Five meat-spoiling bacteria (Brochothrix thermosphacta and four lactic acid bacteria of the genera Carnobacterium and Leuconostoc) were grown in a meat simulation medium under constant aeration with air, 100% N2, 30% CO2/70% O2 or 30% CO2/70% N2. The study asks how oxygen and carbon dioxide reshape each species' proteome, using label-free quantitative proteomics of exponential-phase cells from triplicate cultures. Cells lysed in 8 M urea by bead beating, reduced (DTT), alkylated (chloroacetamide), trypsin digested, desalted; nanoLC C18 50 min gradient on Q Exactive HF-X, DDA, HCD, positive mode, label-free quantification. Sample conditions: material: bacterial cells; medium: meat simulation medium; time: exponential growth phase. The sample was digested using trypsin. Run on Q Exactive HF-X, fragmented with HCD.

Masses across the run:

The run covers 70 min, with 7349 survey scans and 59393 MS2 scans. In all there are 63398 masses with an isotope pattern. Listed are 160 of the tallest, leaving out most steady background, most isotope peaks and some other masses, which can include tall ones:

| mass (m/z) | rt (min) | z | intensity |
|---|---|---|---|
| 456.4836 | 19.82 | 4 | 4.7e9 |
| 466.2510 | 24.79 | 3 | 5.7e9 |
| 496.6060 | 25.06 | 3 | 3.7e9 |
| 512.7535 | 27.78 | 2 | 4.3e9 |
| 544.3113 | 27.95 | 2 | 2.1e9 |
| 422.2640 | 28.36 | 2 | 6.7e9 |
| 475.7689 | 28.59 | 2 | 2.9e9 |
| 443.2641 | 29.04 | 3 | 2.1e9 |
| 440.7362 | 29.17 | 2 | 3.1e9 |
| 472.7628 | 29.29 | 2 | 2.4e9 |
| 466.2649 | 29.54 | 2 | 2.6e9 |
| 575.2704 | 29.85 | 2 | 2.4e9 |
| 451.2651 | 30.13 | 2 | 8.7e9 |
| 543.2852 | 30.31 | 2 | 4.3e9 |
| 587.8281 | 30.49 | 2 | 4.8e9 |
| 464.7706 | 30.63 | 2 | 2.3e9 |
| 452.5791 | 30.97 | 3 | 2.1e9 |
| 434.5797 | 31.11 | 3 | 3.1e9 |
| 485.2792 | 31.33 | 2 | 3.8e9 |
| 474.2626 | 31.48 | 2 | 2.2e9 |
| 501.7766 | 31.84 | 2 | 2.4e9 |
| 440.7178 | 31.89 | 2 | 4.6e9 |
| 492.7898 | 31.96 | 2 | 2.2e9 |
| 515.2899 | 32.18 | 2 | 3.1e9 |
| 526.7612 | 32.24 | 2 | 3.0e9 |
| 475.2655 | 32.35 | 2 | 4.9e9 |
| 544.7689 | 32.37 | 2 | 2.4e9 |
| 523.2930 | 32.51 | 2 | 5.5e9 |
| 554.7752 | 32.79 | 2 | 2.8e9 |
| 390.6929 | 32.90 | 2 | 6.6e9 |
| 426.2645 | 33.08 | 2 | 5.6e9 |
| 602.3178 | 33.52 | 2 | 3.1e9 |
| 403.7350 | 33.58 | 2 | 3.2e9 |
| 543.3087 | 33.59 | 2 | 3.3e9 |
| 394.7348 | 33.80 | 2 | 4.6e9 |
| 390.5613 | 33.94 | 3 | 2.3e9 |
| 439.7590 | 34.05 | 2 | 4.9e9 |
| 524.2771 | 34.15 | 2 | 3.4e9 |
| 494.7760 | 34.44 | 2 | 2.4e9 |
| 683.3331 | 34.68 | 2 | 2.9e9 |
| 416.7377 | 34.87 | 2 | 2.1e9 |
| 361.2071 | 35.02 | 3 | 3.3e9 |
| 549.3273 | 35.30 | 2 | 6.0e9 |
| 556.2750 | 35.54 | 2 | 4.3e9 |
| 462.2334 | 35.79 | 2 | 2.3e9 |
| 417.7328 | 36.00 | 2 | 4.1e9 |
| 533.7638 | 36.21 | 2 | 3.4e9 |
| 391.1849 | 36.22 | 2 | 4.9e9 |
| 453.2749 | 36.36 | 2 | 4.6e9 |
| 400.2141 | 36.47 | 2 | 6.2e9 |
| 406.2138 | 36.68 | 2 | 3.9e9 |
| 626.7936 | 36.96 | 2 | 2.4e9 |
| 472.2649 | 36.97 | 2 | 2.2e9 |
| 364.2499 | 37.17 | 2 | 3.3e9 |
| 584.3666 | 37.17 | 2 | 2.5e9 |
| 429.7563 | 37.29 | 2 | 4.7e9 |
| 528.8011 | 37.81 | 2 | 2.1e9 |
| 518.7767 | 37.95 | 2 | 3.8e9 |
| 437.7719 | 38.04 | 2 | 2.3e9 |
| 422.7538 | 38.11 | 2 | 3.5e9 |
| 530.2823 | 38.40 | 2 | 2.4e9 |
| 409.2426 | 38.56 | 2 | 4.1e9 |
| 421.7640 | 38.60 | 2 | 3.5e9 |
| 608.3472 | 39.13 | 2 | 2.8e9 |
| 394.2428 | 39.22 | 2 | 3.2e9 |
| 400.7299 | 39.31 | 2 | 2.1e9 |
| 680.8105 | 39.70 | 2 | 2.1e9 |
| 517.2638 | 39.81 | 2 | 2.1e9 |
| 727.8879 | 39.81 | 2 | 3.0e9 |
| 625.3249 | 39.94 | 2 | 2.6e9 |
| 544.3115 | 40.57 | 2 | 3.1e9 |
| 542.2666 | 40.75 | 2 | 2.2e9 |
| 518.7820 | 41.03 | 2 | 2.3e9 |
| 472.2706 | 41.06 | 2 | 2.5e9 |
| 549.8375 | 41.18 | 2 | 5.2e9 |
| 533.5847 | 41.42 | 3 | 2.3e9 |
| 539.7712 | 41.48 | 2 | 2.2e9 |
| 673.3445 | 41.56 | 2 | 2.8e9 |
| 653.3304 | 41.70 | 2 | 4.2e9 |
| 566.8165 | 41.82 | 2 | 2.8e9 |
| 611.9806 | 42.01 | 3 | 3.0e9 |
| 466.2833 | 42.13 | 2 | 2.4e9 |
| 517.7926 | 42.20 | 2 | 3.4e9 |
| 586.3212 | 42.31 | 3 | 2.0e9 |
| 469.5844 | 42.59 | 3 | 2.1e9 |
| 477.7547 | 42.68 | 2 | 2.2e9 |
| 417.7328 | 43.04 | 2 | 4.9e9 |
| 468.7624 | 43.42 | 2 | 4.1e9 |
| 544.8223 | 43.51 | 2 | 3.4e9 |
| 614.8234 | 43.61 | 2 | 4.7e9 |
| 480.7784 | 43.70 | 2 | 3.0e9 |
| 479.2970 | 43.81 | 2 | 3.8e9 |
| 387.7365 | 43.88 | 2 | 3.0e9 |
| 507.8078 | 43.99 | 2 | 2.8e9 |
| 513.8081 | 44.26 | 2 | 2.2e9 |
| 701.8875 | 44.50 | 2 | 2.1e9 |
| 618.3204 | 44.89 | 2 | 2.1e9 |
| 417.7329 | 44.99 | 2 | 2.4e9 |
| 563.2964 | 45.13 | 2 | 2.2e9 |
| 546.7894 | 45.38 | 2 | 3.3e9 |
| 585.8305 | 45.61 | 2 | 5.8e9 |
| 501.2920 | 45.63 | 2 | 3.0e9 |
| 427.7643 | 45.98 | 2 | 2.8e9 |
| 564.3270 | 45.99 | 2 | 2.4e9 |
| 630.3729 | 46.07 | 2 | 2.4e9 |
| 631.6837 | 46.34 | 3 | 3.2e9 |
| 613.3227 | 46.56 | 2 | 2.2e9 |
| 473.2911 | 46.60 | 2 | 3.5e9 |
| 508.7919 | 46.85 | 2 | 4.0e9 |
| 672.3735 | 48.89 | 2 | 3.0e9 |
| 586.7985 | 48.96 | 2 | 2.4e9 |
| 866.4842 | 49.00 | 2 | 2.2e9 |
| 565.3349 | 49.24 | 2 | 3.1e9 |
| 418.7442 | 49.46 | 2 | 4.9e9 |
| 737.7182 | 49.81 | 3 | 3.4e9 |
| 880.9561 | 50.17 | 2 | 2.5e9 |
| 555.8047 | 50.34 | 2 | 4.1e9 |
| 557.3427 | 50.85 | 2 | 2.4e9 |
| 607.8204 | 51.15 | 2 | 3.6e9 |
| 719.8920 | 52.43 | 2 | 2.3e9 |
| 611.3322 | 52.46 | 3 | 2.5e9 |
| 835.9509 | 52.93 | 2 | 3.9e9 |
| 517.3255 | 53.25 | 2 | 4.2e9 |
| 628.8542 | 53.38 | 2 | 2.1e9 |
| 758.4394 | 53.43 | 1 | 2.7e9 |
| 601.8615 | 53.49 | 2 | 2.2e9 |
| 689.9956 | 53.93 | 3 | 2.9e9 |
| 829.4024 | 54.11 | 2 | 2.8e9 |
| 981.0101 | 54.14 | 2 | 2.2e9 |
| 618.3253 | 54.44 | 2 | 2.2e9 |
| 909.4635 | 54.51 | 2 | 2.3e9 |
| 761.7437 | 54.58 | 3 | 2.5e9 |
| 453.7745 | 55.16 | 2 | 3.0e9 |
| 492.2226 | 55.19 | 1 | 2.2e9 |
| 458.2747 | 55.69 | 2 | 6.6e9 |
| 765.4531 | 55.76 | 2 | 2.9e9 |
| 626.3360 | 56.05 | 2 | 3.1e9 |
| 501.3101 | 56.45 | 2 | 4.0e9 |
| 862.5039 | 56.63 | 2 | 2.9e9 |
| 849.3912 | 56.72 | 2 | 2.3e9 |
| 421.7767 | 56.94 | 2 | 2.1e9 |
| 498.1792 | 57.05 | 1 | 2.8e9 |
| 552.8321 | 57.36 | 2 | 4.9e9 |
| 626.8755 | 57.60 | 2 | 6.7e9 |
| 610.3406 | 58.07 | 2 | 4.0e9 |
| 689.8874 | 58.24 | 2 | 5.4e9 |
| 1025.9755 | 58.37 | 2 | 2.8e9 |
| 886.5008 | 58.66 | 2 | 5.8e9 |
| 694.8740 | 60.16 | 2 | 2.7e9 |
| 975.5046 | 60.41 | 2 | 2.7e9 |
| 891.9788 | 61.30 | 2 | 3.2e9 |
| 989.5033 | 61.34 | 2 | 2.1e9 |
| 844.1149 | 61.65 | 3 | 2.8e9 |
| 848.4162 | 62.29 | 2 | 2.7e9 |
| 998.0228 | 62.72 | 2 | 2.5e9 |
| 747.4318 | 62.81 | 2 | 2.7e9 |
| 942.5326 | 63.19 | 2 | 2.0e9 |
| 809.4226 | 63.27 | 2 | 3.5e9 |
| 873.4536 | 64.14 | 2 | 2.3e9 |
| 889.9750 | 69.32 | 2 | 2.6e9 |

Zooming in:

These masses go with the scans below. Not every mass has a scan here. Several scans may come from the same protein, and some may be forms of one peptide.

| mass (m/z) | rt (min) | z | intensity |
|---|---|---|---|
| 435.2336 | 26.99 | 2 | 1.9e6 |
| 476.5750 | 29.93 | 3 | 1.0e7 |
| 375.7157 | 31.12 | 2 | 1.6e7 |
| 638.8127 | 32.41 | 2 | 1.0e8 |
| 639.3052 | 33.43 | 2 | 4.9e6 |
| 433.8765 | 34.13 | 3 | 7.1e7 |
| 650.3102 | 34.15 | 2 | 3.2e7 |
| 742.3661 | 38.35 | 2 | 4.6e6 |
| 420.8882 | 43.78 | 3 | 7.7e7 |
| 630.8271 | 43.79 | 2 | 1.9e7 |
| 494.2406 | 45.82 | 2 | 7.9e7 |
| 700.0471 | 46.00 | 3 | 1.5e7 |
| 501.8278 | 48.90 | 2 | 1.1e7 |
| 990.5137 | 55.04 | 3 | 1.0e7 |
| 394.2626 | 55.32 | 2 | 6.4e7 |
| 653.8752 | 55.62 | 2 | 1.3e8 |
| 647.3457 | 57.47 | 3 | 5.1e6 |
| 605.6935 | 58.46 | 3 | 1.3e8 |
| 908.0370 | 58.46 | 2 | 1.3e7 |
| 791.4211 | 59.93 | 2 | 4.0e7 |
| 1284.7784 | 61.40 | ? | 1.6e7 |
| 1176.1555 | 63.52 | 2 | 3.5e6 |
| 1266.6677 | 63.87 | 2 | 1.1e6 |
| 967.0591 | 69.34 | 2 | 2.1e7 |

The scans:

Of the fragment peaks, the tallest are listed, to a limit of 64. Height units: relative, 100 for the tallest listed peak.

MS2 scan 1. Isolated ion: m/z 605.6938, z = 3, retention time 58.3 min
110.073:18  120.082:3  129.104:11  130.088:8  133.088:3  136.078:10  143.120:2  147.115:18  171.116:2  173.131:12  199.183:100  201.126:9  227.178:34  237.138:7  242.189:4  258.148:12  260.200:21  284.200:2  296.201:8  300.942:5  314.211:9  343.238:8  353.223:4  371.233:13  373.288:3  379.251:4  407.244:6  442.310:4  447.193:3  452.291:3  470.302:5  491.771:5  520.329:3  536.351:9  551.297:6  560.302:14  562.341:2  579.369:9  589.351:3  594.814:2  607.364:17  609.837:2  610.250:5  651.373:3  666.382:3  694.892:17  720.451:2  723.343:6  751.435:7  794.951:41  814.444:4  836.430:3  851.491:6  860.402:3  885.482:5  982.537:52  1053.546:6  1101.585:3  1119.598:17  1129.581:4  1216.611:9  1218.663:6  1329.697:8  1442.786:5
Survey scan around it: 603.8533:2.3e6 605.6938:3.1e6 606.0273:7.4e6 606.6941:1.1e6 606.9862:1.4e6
Peak annotations:
110.073: immonium H
129.104: y1-H2O+
130.088: y1-NH3+
136.078: immonium Y
143.120: int. LG-CO
147.115: y1+
171.116: int. LG
173.131: int. LS-CO
199.183: a2+
201.126: int. LS
227.178: b2+
237.138: int. VH
242.189: y2-H2O+
258.148: int. SLG
260.200: y2+
284.200: int. LGL
296.201: b3-H2O+
314.211: b3+
371.233: int. LSLG
373.288: y3+
407.244: int. GLVH
447.193: int. PAYD
491.771: y8++
536.351: y4+
551.297: y9-H2O++
560.302: y9++
609.837: y10++
651.373: y5+
666.382: y11++
694.892: y12++
723.343: int. PAYDYI
751.435: y13++
794.951: y14++
814.444: y6+
851.491: y15++
885.482: y7+
982.537: y8+
1101.585: y9-H2O+
1119.598: y9+
1218.663: y10+
1442.786: b13+
Possible identities:
* LLSLGLVHPAYDYILK (99%)
Source protein: Glycine--tRNA ligase alpha subunit (glyQ, A0A9Q3SZU1)

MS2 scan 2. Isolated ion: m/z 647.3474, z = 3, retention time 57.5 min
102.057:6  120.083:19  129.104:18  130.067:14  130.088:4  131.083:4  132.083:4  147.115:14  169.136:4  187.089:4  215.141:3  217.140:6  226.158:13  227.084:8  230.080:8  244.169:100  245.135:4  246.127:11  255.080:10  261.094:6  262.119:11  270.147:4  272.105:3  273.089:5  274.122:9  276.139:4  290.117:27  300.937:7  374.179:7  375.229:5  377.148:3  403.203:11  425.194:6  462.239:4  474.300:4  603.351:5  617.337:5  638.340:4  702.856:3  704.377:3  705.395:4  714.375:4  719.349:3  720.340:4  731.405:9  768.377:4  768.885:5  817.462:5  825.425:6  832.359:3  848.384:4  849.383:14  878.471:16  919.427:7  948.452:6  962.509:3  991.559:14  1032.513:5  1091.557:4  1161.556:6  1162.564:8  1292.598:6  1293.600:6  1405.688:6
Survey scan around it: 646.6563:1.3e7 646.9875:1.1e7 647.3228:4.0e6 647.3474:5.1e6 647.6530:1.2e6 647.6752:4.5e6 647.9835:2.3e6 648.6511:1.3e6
Peak annotations:
102.057: immonium E
120.083: immonium F
129.104: y1-H2O+
130.088: y1-NH3+
147.115: y1+
230.080: b2+
375.229: y3+
425.194: b7++
474.300: y4+
603.351: y5+
714.375: y6-NH3+
720.340: b6+
731.405: y6+
832.359: b7-NH3+
849.383: b7+
878.471: y7+
948.452: b8+
991.559: y8+
Possible identities:
* NDKTFNEVLFQEVLDK via the M+1 peak (90%)
Source protein: Hydrolase (HAD superfamily) (C122C_0506, A0ABM9V330)

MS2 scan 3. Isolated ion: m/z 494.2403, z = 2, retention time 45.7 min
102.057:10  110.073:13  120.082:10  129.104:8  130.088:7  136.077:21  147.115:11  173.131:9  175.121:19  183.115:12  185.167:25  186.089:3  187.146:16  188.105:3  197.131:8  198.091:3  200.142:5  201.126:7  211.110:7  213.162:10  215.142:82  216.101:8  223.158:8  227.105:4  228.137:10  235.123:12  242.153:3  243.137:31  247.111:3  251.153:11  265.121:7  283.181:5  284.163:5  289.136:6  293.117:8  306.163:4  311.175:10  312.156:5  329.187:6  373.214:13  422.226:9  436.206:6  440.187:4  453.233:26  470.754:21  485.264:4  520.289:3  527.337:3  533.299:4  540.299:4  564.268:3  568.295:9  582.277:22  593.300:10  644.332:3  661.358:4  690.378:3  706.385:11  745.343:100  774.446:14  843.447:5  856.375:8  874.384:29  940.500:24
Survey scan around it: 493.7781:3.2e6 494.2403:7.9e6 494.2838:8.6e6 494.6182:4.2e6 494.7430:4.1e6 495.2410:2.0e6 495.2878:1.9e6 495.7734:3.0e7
Peak annotations:
102.057: immonium E
120.082: immonium F
136.077: immonium Y
175.121: y1+
215.142: a2+
243.137: b2+
265.121: int. EY-CO
289.136: y2-NH3+
293.117: int. EY
306.163: y2+
436.206: y3-NH3+
440.187: int. YEF
453.233: y3+
564.268: y4-H2O+
582.277: y4+
745.343: y5+
856.375: y6-H2O+
874.384: y6+
Possible identities:
* LEYEFMR (99%)
Source protein: Hydrolase (HAD superfamily) (C122C_0506, A0ABM9V330)
Further peaks fit a co-eluting peptide: LNTIVPHIGYPEK (3+, m/z 494.28): y1+ 147.115, b2+ 228.137, b3+ 329.187, y3+ 373.214, y5+ 593.300, y6+ 706.385, y7+ 843.447, y8+ 940.500

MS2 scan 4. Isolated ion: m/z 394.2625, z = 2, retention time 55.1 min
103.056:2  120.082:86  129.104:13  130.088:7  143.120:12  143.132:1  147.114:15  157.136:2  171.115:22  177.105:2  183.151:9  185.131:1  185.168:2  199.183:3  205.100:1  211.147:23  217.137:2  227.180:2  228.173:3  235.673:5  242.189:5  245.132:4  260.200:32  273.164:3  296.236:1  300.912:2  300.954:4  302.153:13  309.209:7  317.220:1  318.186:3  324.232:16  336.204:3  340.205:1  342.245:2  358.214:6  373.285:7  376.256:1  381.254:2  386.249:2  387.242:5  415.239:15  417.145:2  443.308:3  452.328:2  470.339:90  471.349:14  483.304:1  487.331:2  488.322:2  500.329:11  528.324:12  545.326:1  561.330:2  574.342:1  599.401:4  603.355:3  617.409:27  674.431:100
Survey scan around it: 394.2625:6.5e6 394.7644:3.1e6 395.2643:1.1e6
Peak annotations:
120.082: immonium F
129.104: y1-H2O+
130.088: y1-NH3+
143.120: a2+
147.114: y1+
171.115: b2+
177.105: int. GF-CO
183.151: int. PL-CO
199.183: int. LL-CO
205.100: int. GF
211.147: int. PL
217.137: int. FP-CO
227.180: int. LL
235.673: y4++
242.189: y2-H2O+
245.132: int. FP
260.200: y2+
302.153: int. GFP
309.209: y5++
318.186: b3+
324.232: int. PLL
358.214: int. FPL
373.285: y3+
387.242: a4+
415.239: b4+
452.328: y4-H2O+
470.339: y4+
500.329: a5+
528.324: b5+
617.409: y5+
674.431: y6+
Possible identities:
* LGFPLLK (99%)
Source protein: Glycine--tRNA ligase alpha subunit (glyQ, A0A9Q3SZU1)

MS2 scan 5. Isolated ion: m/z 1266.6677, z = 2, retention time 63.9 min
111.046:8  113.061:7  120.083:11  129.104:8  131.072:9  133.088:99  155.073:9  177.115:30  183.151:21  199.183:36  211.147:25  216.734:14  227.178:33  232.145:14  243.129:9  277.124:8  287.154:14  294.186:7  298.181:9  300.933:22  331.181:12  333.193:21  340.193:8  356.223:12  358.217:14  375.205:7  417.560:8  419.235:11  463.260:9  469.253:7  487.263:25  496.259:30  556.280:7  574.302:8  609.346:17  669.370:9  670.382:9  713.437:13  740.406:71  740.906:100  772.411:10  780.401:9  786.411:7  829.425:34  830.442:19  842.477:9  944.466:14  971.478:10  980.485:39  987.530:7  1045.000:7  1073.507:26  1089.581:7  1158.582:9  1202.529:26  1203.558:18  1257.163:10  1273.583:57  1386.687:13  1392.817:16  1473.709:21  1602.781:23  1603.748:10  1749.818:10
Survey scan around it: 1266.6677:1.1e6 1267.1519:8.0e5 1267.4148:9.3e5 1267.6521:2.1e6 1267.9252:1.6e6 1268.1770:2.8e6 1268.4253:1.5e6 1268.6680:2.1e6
Peak annotations: no assignments
Possible identities: unassigned

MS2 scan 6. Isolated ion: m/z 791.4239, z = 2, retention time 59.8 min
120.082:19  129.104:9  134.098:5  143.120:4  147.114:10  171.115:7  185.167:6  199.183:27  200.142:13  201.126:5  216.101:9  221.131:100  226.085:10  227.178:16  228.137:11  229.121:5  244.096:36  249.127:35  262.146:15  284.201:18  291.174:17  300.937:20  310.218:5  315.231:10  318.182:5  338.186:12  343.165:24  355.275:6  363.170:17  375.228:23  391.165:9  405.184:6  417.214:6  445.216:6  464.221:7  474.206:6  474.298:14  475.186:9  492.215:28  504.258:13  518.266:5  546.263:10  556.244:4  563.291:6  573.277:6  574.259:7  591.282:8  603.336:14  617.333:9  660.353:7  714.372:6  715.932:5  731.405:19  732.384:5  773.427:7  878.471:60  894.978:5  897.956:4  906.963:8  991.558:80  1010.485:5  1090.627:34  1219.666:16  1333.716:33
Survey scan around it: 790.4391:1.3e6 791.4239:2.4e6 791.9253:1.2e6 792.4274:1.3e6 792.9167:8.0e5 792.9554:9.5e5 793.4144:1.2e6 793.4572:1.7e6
Peak annotations:
120.082: immonium F
129.104: y1-H2O+
147.114: y1+
201.126: int. EV-CO
216.101: int. NE-CO
221.131: a2+
226.085: int. NE-H2O
229.121: int. EV
244.096: int. NE
249.127: b2+
262.146: y2+
343.165: int. NEV
363.170: b3+
375.228: y3+
391.165: int. FNE
405.184: int. FQE
464.221: a4+
474.206: b4-H2O+
474.298: y4+
475.186: b4-NH3+
492.215: b4+
518.266: int. LFQE
563.291: a5+
573.277: b5-H2O+
574.259: b5-NH3+
591.282: b5+
603.336: y5+
714.372: y6-NH3+
731.405: y6+
732.384: y12-NH3++
878.471: y7+
991.558: y8+
1090.627: y9+
1219.666: y10+
1333.716: y11+
Possible identities:
* TFNEVLFQEVLDK (99%)
Source protein: Hydrolase (HAD superfamily) (C122C_0506, A0ABM9V330)

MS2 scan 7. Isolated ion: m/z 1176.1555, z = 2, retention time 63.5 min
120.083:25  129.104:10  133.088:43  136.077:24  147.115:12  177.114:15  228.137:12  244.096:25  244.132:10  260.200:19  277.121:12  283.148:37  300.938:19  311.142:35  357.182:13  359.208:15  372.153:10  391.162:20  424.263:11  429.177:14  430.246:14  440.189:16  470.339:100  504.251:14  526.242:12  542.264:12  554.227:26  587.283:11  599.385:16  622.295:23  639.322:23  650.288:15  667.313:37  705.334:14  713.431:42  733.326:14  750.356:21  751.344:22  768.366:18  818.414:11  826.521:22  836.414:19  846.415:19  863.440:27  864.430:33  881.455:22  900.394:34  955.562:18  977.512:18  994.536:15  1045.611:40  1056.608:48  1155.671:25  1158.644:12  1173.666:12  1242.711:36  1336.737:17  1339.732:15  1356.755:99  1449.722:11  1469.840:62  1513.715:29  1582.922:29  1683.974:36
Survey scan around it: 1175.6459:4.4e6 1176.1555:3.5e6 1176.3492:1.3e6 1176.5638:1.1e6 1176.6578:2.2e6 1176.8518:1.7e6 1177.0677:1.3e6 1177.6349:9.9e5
Peak annotations:
120.083: immonium F
129.104: y1-H2O+
136.077: immonium Y
147.115: y1+
228.137: int. NL
244.096: int. EN
260.200: y2+
277.121: int. FE
283.148: a2+
311.142: b2+
357.182: int. ENL
440.189: b3+
470.339: y4+
504.251: int. FENL
554.227: b4+
599.385: y5+
639.322: a5+
650.288: b5-NH3+
667.313: b5+
713.431: y6+
750.356: b6-H2O+
751.344: b6-NH3+
768.366: b6+
826.521: y7+
863.440: b7-H2O+
864.430: b7-NH3+
881.455: b7+
955.562: y8+
977.512: b8-NH3+
994.536: b8+
1056.608: y9+
1155.671: y10+
1242.711: y11+
1339.732: y12-NH3+
1356.755: y12+
1469.840: y13+
1582.922: y14+
1683.974: y15+
Possible identities:
* YFENLTLINSVTEINEPILK via the M+1 peak (99%)
Source protein: Hydrolase (HAD superfamily) (C122C_0506, A0ABM9V330)

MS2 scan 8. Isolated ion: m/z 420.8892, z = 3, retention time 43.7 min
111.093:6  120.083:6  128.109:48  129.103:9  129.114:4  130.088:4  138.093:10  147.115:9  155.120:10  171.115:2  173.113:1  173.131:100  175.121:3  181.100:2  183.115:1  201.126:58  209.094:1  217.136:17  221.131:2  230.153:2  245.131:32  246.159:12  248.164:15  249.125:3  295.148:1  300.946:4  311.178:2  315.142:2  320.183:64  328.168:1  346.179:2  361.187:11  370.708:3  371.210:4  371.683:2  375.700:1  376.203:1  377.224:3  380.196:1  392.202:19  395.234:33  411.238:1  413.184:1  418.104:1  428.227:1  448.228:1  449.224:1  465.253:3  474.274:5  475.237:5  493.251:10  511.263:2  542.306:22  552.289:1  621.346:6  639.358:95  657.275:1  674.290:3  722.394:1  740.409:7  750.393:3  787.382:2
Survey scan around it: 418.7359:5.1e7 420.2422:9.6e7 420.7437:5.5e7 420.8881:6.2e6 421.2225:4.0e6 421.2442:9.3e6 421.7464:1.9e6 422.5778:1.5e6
Peak annotations:
120.083: immonium F
129.114: immonium R
175.121: y1+
181.100: y3++
246.159: y2+
361.187: y3+
413.184: b4+
474.274: y4+
657.275: b6-NH3+
674.290: b6+
787.382: b7+
Possible identities:
* SSHTFNLLDAR (90%)
Source protein: Glycine--tRNA ligase alpha subunit (glyQ, A0A9Q3SZU1)

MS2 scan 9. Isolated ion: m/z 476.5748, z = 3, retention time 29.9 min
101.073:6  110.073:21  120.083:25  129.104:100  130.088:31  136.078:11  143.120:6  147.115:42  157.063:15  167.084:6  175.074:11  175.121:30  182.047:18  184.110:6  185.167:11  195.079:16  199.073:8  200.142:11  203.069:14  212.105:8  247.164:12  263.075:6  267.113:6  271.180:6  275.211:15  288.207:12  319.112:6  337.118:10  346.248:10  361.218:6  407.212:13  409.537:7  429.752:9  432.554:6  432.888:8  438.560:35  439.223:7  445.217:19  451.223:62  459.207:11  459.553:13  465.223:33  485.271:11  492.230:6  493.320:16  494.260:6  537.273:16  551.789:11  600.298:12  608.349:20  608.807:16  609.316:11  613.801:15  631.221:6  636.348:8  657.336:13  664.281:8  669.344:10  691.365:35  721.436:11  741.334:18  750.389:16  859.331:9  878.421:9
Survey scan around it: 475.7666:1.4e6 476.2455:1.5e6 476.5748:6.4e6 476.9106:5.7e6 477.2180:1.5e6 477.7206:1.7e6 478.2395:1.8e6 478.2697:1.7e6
Peak annotations:
110.073: immonium H
120.083: immonium F
129.104: y1-H2O+
130.088: y1-NH3+
147.115: y1+
184.110: a2+
195.079: b2-NH3+
212.105: b2+
247.164: y4++
275.211: y2+
346.248: y3+
361.218: y6++
429.752: y7++
438.560: y11+++
485.271: y8-H2O++
493.320: y4+
551.789: y9++
600.298: y10-NH3++
608.349: y5+
608.807: y10++
657.336: y11++
721.436: y6+
Possible identities:
* NPNDEHLDFAKK (99%)
Source protein: Hydrolase (HAD superfamily) (C122C_0506, A0ABM9V330)

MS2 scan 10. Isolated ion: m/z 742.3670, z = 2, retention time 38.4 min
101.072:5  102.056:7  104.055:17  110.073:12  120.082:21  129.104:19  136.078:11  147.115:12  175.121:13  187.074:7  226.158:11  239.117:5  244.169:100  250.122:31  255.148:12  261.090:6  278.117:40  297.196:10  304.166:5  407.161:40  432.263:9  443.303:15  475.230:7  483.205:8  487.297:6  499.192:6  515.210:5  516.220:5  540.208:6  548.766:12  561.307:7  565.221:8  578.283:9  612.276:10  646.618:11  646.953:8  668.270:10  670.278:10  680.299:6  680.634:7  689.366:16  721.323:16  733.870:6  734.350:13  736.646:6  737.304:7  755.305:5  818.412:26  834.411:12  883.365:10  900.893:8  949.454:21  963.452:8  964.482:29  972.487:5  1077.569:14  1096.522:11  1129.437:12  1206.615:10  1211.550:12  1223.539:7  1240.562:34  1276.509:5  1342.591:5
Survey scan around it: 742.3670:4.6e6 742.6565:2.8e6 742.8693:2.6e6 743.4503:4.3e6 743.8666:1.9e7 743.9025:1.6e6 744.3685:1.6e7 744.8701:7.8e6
Peak annotations:
102.056: immonium E
120.082: immonium F
129.104: y1-H2O+
136.078: immonium Y
147.115: y1+
226.158: y2-H2O+
244.169: y2+
250.122: a2+
261.090: b2-NH3+
278.117: b2+
407.161: b3+
487.297: y4+
612.276: b11-NH3++
964.482: y9+
1077.569: y10+
1206.615: y11+
1223.539: b11-NH3+
1240.562: b11+
Possible identities:
* NYEIGTFGDKDPK (90%)
Source protein: UPF0398 protein KIJ12_08260 (KIJ12_08260, A0A9Q3SWM6)

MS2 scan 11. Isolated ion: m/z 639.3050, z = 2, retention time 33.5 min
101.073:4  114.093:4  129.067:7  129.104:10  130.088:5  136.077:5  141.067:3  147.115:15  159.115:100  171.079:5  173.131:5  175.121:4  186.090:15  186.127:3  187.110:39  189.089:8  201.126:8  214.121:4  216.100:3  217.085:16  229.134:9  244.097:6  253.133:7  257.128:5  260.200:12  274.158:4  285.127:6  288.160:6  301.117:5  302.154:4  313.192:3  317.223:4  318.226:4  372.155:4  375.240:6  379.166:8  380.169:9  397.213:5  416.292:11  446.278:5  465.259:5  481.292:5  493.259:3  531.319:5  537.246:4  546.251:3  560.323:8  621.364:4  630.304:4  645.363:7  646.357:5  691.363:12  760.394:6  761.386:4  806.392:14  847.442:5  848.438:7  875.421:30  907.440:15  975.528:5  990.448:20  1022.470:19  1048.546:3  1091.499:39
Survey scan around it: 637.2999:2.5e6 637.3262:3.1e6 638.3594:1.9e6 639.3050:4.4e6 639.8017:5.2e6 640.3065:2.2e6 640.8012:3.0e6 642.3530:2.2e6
Peak annotations:
129.104: y1-H2O+
130.088: y1-NH3+
147.115: y1+
159.115: a2+
173.131: int. VT-CO
187.110: b2+
189.089: int. TD-CO
201.126: int. VT
217.085: int. TD
260.200: y2+
288.160: b3+
416.292: y4+
531.319: y5+
537.246: y10-H2O++
546.251: y10++
630.304: precursor-H2O++
645.363: y6+
760.394: y7+
875.421: y8+
990.448: y9+
1091.499: y10+
Possible identities:
* SVTDN(+0.98)DNDGVLK (90%)
* SVTDNDN(+0.98)DGVLK (5%)
Positional isomers that this scan does not fully resolve.
Source protein: Hydrolase (HAD superfamily) (C122C_0506, A0ABM9V330)

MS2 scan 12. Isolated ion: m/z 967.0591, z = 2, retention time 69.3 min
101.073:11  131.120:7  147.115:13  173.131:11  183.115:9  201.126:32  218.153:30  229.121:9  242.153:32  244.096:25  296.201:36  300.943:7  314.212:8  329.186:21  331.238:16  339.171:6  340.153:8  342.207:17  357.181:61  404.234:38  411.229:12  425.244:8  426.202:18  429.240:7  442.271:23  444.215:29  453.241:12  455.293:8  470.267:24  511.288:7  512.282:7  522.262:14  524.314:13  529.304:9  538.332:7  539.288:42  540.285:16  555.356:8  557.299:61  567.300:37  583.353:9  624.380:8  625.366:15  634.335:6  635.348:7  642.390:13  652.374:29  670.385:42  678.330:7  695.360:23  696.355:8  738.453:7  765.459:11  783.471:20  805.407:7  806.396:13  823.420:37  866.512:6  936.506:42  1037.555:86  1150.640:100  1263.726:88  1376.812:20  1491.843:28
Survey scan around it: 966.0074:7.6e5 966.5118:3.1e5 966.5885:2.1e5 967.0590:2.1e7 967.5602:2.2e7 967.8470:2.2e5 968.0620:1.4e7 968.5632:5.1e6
Peak annotations:
101.073: immonium Q
147.115: y1+
173.131: a2+
183.115: b2-H2O+
201.126: b2+
218.153: y2+
229.121: int. DI
242.153: int. LQ
244.096: int. QD
296.201: b3-H2O+
314.212: b3+
329.186: int. SLQ
342.207: int. DII
357.181: int. LQD
404.234: y3+
425.244: b4-NH3+
442.271: b4+
444.215: int. SLQD
455.293: int. DIIL
470.267: int. LQDI
529.304: a5+
539.288: b5-H2O+
557.299: b5+
567.300: y4+
642.390: a6+
652.374: b6-H2O+
670.385: b6+
678.330: y5-NH3+
695.360: y5+
765.459: b7-H2O+
783.471: b7+
806.396: y6-NH3+
823.420: y6+
936.506: y7+
1037.555: y8+
1150.640: y9+
1263.726: y10+
1376.812: y11+
1491.843: y12+
Possible identities:
* LSLQDIILTLQQYWAK (99%)
Source protein: Glycine--tRNA ligase alpha subunit (glyQ, A0A9Q3SZU1)

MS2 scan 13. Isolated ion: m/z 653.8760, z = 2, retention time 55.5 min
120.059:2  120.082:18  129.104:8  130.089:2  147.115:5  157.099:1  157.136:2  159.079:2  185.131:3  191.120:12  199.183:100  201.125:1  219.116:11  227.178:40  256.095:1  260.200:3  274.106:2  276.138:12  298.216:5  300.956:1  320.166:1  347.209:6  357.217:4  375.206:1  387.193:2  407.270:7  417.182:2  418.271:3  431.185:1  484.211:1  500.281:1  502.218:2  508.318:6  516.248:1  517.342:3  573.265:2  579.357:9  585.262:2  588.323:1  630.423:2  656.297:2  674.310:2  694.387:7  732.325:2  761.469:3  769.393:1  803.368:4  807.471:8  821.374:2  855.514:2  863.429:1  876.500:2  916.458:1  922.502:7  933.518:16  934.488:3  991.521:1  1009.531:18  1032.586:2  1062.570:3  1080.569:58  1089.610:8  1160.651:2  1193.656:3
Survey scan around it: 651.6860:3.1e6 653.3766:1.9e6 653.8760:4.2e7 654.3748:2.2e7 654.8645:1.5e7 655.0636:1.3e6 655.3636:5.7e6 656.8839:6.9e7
Peak annotations:
120.082: immonium F
129.104: y1-H2O+
130.089: y1-NH3+
147.115: y1+
157.136: int. IA-CO
159.079: int. AS
185.131: int. IA
199.183: a2+
227.178: b2+
256.095: int. ASD-H2O
260.200: y2+
274.106: int. ASD
298.216: b3+
320.166: int. ATF
387.193: int. IASD
407.270: y3+
431.185: int. SDLD
500.281: b5+
508.318: y4+
579.357: y5+
588.323: y11-H2O++
694.387: y6+
807.471: y7+
922.502: y8+
991.521: y9-H2O+
1009.531: y9+
1080.569: y10+
1193.656: y11+
Possible identities:
* LIASDLDATFLK (99%)
Source protein: Hydrolase (HAD superfamily) (C122C_0506, A0ABM9V330)
Further peaks fit a co-eluting peptide: FAGVGDMIVATVK (2+, m/z 654.36): b2+ 219.116, b3+ 276.138, b4+ 375.206, y4+ 418.271, y5+ 517.342, y6+ 630.423, y7+ 761.469, y8+ 876.500, y9+ 933.518, y10+ 1032.586, y11+ 1089.610, y12+ 1160.651

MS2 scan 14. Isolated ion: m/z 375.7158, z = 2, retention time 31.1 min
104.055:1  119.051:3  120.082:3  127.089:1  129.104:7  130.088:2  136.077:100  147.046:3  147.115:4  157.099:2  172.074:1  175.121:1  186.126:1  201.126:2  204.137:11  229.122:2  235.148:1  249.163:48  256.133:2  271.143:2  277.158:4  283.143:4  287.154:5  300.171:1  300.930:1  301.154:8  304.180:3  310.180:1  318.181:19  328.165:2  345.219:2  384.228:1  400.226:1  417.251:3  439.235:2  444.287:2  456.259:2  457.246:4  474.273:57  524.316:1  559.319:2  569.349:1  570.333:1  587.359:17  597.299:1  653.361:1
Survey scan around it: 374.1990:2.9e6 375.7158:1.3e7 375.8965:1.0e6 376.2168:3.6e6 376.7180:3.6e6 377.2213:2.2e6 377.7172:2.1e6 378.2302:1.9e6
Peak annotations:
129.104: y1-H2O+
130.088: y1-NH3+
136.077: immonium Y
147.115: y1+
157.099: int. GV
172.074: int. NG
186.126: y2-H2O+
204.137: y2+
249.163: a2+
271.143: int. GVN
277.158: b2+
300.171: y3-H2O+
301.154: y3-NH3+
318.181: y3+
328.165: int. GVNG
384.228: int. LGVN
400.226: y4-NH3+
417.251: y4+
457.246: y5-NH3+
474.273: y5+
570.333: y6-NH3+
587.359: y6+
Possible identities:
* YLGVNGK (99%)
Source protein: Glycine--tRNA ligase alpha subunit (glyQ, A0A9Q3SZU1)

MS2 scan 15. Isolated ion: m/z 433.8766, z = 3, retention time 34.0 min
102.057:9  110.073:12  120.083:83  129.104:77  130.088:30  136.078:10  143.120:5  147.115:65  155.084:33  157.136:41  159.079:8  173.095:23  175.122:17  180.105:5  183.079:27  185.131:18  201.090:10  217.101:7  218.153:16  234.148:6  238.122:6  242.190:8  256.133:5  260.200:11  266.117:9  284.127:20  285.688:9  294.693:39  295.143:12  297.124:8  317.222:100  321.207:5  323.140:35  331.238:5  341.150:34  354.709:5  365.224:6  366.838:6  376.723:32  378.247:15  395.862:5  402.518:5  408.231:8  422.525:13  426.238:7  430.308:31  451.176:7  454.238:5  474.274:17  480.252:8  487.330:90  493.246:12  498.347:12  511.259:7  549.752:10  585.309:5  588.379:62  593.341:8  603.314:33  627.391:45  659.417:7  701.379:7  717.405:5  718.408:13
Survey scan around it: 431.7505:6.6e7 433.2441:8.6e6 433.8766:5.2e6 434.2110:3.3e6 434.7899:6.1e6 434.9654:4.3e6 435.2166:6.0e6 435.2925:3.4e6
Compared with scan 9, the neutral mass is about 128.09 Da lighter. Shared peaks include scan 9's y1+. Moved by the same mass: that scan's y3+ to 218.153 (y2+ here), y4+ to 365.224 (y3+ here), y5+ to 480.252 (y4+ here).
Peak annotations:
102.057: immonium E
110.073: immonium H
120.083: immonium F
130.088: y1-NH3+
147.115: y1+
218.153: y2+
365.224: y3+
480.252: y4+
Possible identities:
* NPNDEHLDFAK (90%)
Source protein: Hydrolase (HAD superfamily) (C122C_0506, A0ABM9V330)

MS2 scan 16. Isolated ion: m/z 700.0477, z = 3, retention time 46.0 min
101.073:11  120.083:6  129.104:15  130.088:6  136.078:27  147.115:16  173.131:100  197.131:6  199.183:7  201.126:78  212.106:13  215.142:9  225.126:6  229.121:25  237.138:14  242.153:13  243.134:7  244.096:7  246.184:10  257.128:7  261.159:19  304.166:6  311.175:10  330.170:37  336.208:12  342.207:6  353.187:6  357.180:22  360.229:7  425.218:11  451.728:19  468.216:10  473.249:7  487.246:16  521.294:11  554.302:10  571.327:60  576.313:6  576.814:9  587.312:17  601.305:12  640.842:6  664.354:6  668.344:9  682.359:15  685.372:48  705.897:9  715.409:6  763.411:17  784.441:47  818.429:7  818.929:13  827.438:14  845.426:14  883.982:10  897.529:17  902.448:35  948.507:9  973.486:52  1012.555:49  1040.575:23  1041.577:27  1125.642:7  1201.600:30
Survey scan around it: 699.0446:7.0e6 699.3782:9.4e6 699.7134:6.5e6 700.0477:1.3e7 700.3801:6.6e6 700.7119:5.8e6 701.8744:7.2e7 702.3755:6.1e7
Peak annotations:
129.104: y1-H2O+
130.088: y1-NH3+
136.078: immonium Y
147.115: y1+
173.131: int. VT-CO
201.126: int. VT
212.106: int. NP
229.121: int. ID
237.138: b2+
242.153: int. GAI
261.159: y2+
304.166: b6-H2O++
311.175: int. VNP
336.208: b3+
342.207: int. IDI
357.180: int. GAID
360.229: y3+
425.218: int. VNPN
451.728: b9++
487.246: b10++
554.302: y5-NH3+
571.327: y5+
601.305: b12++
664.354: b7-H2O+
668.344: y6-NH3+
682.359: b7+
685.372: y6+
784.441: y7+
845.426: b8+
897.529: y8+
902.448: b9+
973.486: b10+
1012.555: y9+
1125.642: y10+
1201.600: b12+
Possible identities:
* VHVTTSGYGAIDIVNPNVNK (99%)
Source protein: Hydrolase (HAD superfamily) (C122C_0506, A0ABM9V330)

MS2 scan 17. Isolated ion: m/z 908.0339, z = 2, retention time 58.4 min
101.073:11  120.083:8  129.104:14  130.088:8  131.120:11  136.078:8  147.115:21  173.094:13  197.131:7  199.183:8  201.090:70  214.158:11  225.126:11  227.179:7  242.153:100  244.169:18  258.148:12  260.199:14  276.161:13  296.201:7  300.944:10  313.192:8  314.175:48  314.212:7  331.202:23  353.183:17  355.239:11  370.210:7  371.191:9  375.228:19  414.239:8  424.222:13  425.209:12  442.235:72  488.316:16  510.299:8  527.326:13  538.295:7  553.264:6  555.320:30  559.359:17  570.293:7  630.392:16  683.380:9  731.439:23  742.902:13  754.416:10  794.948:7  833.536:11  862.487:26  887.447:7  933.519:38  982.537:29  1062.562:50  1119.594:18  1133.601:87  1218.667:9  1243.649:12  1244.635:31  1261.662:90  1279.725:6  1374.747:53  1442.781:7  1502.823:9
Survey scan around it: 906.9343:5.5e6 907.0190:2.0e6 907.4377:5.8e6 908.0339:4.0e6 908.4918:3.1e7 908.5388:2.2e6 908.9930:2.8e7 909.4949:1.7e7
Same neutral mass as scan 1, in a different charge state and at about the same time. Recurring here: scan 1's b3+, b13+, y1+, y2+, y8+, y9+, y10+ and y14++.
Peak annotations:
129.104: y1-H2O+
130.088: y1-NH3+
136.078: immonium Y
147.115: y1+
199.183: a2+
227.179: b2+
260.199: y2+
296.201: b3-H2O+
314.212: b3+
794.948: y14++
833.536: b8+
982.537: y8+
1119.594: y9+
1218.667: y10+
1279.725: b12+
1442.781: b13+
Possible identities:
* LLSLGLVHPAYDYILK (90%)
Source protein: Glycine--tRNA ligase alpha subunit (glyQ, A0A9Q3SZU1)
Further peaks fit a co-eluting peptide: AELQIQAEAMTAALVEK (2+, m/z 908.49): b2+ 201.090, y2+ 276.161, b3+ 314.175, y3+ 375.228, b4+ 442.235, y4+ 488.316, b5+ 555.320, y6+ 630.392, b6+ 683.380, y7+ 731.439, b7+ 754.416, y8+ 862.487, y9+ 933.519, y10+ 1062.562, y11+ 1133.601, y12+ 1261.662, y13+ 1374.747

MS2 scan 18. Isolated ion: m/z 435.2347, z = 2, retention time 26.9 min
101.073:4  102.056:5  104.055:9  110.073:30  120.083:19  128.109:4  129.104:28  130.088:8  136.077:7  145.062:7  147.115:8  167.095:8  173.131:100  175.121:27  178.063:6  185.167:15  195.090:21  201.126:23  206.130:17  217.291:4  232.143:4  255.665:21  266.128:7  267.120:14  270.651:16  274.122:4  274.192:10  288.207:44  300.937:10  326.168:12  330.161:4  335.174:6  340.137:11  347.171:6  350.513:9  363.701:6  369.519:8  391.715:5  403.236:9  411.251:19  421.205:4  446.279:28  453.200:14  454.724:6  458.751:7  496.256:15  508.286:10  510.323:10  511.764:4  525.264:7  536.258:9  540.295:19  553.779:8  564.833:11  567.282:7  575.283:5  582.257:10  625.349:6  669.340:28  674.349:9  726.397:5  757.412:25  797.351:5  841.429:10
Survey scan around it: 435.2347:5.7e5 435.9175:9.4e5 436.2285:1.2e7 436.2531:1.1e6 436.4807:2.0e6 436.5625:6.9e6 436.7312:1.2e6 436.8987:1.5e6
Peak annotations:
102.056: immonium E
110.073: immonium H
173.131: a2+
175.121: y1+
201.126: b2+
270.651: y4++
288.207: y2+
326.168: y5-H2O++
335.174: y5++
391.715: y6++
403.236: y3+
540.295: y4+
582.257: b5+
669.340: y5+
Possible identities:
* SLEHDIR (99%)
Source protein: Glycine--tRNA ligase alpha subunit (glyQ, A0A9Q3SZU1)
Further peaks fit a co-eluting peptide: SIGHADTDVHVR (3+, m/z 436.23): y2+ 274.192, y3+ 411.251, y4+ 510.323, y5+ 625.349, y6+ 726.397, b8+ 797.351, y7+ 841.429

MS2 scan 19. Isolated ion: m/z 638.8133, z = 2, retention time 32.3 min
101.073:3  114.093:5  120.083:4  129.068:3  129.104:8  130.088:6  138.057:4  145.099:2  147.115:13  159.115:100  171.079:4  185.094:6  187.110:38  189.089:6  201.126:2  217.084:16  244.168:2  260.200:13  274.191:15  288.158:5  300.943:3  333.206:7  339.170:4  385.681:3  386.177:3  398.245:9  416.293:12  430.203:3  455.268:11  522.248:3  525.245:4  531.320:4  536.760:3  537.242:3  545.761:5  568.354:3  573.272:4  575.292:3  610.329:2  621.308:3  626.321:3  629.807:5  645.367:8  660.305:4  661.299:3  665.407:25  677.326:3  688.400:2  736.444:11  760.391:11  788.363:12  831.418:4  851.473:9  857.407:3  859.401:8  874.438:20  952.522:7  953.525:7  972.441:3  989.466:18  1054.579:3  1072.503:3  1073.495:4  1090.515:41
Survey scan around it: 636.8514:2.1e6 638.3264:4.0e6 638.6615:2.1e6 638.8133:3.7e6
Relative to scan 11, this peptide measures about 0.98 Da lighter. Recurring here: that scan's b2+, b3+, y1+, y2+, y4+, y5+, y6+ and y7+. Shifted by that mass, divided by the ion's charge: that scan's y8+ to 874.438, y9+ to 989.466, y10+ to 1090.515, y10++ to 545.761.
Peak annotations:
129.104: y1-H2O+
130.088: y1-NH3+
147.115: y1+
159.115: a2+
187.110: b2+
189.089: int. TD-CO
201.126: int. VT
217.084: int. TD
260.200: y2+
288.158: b3+
416.293: y4+
531.320: y5+
536.760: y10-H2O++
545.761: y10++
629.807: precursor-H2O++
645.367: y6+
760.391: y7+
857.407: y8-NH3+
874.438: y8+
972.441: y9-NH3+
989.466: y9+
1072.503: y10-H2O+
1073.495: y10-NH3+
1090.515: y10+
Possible identities:
* SVTDNDNDGVLK (99%)
Source protein: Hydrolase (HAD superfamily) (C122C_0506, A0ABM9V330)
Further peaks fit a co-eluting peptide: SVRDDSQATTDAPLGPGPK (3+, m/z 637.99): y2+ 244.168, y4+ 398.245, y5+ 455.268, y6+ 568.354, b5+ 573.272, b6+ 660.305, y7+ 665.407, y8+ 736.444, b7+ 788.363, y9+ 851.473, b8+ 859.401, y10+ 952.522

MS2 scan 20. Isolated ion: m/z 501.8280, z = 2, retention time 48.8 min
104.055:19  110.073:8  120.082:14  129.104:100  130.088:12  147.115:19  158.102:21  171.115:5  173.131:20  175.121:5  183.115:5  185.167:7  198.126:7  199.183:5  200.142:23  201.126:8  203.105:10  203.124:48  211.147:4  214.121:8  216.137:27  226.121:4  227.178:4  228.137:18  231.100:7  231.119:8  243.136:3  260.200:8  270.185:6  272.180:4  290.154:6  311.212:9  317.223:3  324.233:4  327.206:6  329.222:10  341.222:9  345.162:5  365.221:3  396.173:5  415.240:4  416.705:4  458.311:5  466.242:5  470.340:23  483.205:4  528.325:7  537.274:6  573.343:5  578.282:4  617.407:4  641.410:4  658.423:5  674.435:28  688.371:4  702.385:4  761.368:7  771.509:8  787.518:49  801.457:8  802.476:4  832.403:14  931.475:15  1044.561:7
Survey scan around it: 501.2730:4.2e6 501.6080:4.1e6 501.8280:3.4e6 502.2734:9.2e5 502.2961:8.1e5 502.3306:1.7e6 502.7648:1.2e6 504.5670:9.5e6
Compared with scan 4, the neutral mass is about 215.13 Da heavier. Shared peaks include scan 4's y1+, y2+, y4+, y5+ and y6+.
Peak annotations:
120.082: immonium F
129.104: y1-H2O+
130.088: y1-NH3+
147.115: y1+
198.126: b2-H2O+
216.137: b2+
260.200: y2+
311.212: b3-H2O+
324.233: int. PLL
329.222: b3+
415.240: int. LGFP
458.311: y8++
470.340: y4+
617.407: y5+
674.435: y6+
787.518: y7+
Possible identities:
* SKLGFPLLK (99%)
Source protein: Glycine--tRNA ligase alpha subunit (glyQ, A0A9Q3SZU1)
Further peaks fit a co-eluting peptide: MVNLIVASHGDFAK (3+, m/z 501.27): b2+ 231.119, b3+ 345.162, y3+ 365.221, y5+ 537.274, y7+ 761.368, y8+ 832.403, y9+ 931.475, y10+ 1044.561

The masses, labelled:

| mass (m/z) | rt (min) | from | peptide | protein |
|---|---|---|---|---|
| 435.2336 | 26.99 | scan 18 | SLEHDIR | glyQ |
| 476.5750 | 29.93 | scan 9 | NPNDEHLDFAKK | Hydrolase (HAD superfamily) (A0ABM9V330) |
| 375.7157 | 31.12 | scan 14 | YLGVNGK | glyQ |
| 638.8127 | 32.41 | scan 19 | SVTDNDNDGVLK | Hydrolase (HAD superfamily) (A0ABM9V330) |
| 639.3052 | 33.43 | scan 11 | SVTDN(+0.98)DNDGVLK (site uncertain) | Hydrolase (HAD superfamily) (A0ABM9V330) |
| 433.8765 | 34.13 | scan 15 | NPNDEHLDFAK | Hydrolase (HAD superfamily) (A0ABM9V330) |
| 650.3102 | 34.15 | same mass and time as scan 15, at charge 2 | NPNDEHLDFAK | Hydrolase (HAD superfamily) (A0ABM9V330) |
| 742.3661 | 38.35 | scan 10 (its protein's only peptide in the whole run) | NYEIGTFGDKDPK | UPF0398 protein KIJ12_08260 (A0A9Q3SWM6) (rests on one peptide) |
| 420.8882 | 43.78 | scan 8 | SSHTFNLLDAR | glyQ |
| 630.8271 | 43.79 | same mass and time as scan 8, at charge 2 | SSHTFNLLDAR | glyQ |
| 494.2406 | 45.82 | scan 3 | LEYEFMR | Hydrolase (HAD superfamily) (A0ABM9V330) |
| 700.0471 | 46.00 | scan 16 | VHVTTSGYGAIDIVNPNVNK | Hydrolase (HAD superfamily) (A0ABM9V330) |
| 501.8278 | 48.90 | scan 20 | SKLGFPLLK | glyQ |
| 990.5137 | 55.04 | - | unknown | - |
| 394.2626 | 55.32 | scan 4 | LGFPLLK | glyQ |
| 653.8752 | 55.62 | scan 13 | LIASDLDATFLK | Hydrolase (HAD superfamily) (A0ABM9V330) |
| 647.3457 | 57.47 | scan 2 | NDKTFNEVLFQEVLDK via the M+1 peak | Hydrolase (HAD superfamily) (A0ABM9V330) |
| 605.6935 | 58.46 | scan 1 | LLSLGLVHPAYDYILK | glyQ |
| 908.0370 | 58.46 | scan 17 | LLSLGLVHPAYDYILK | glyQ |
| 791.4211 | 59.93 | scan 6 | TFNEVLFQEVLDK | Hydrolase (HAD superfamily) (A0ABM9V330) |
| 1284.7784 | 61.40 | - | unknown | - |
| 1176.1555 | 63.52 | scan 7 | YFENLTLINSVTEINEPILK via the M+1 peak | Hydrolase (HAD superfamily) (A0ABM9V330) |
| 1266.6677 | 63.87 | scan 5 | unknown | - |
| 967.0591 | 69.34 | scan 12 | LSLQDIILTLQQYWAK | glyQ |

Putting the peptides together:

- Scans 1, 4, 8, 12, 14, 17, 18 and 20: 7 peptides of Glycine--tRNA ligase alpha subunit (glyQ, A0A9Q3SZU1). These scans cover residues 6-21, 108-114, 228-254, 285-293 and 301-307 of its 314 residues.
- Scans 2, 3, 6, 7, 9, 11, 13, 15, 16 and 19: 9 peptides of Hydrolase (HAD superfamily) (C122C_0506, A0ABM9V330). These scans cover residues 5-32, 121-152, 160-166, 176-195 and 250-261 of its 267 residues.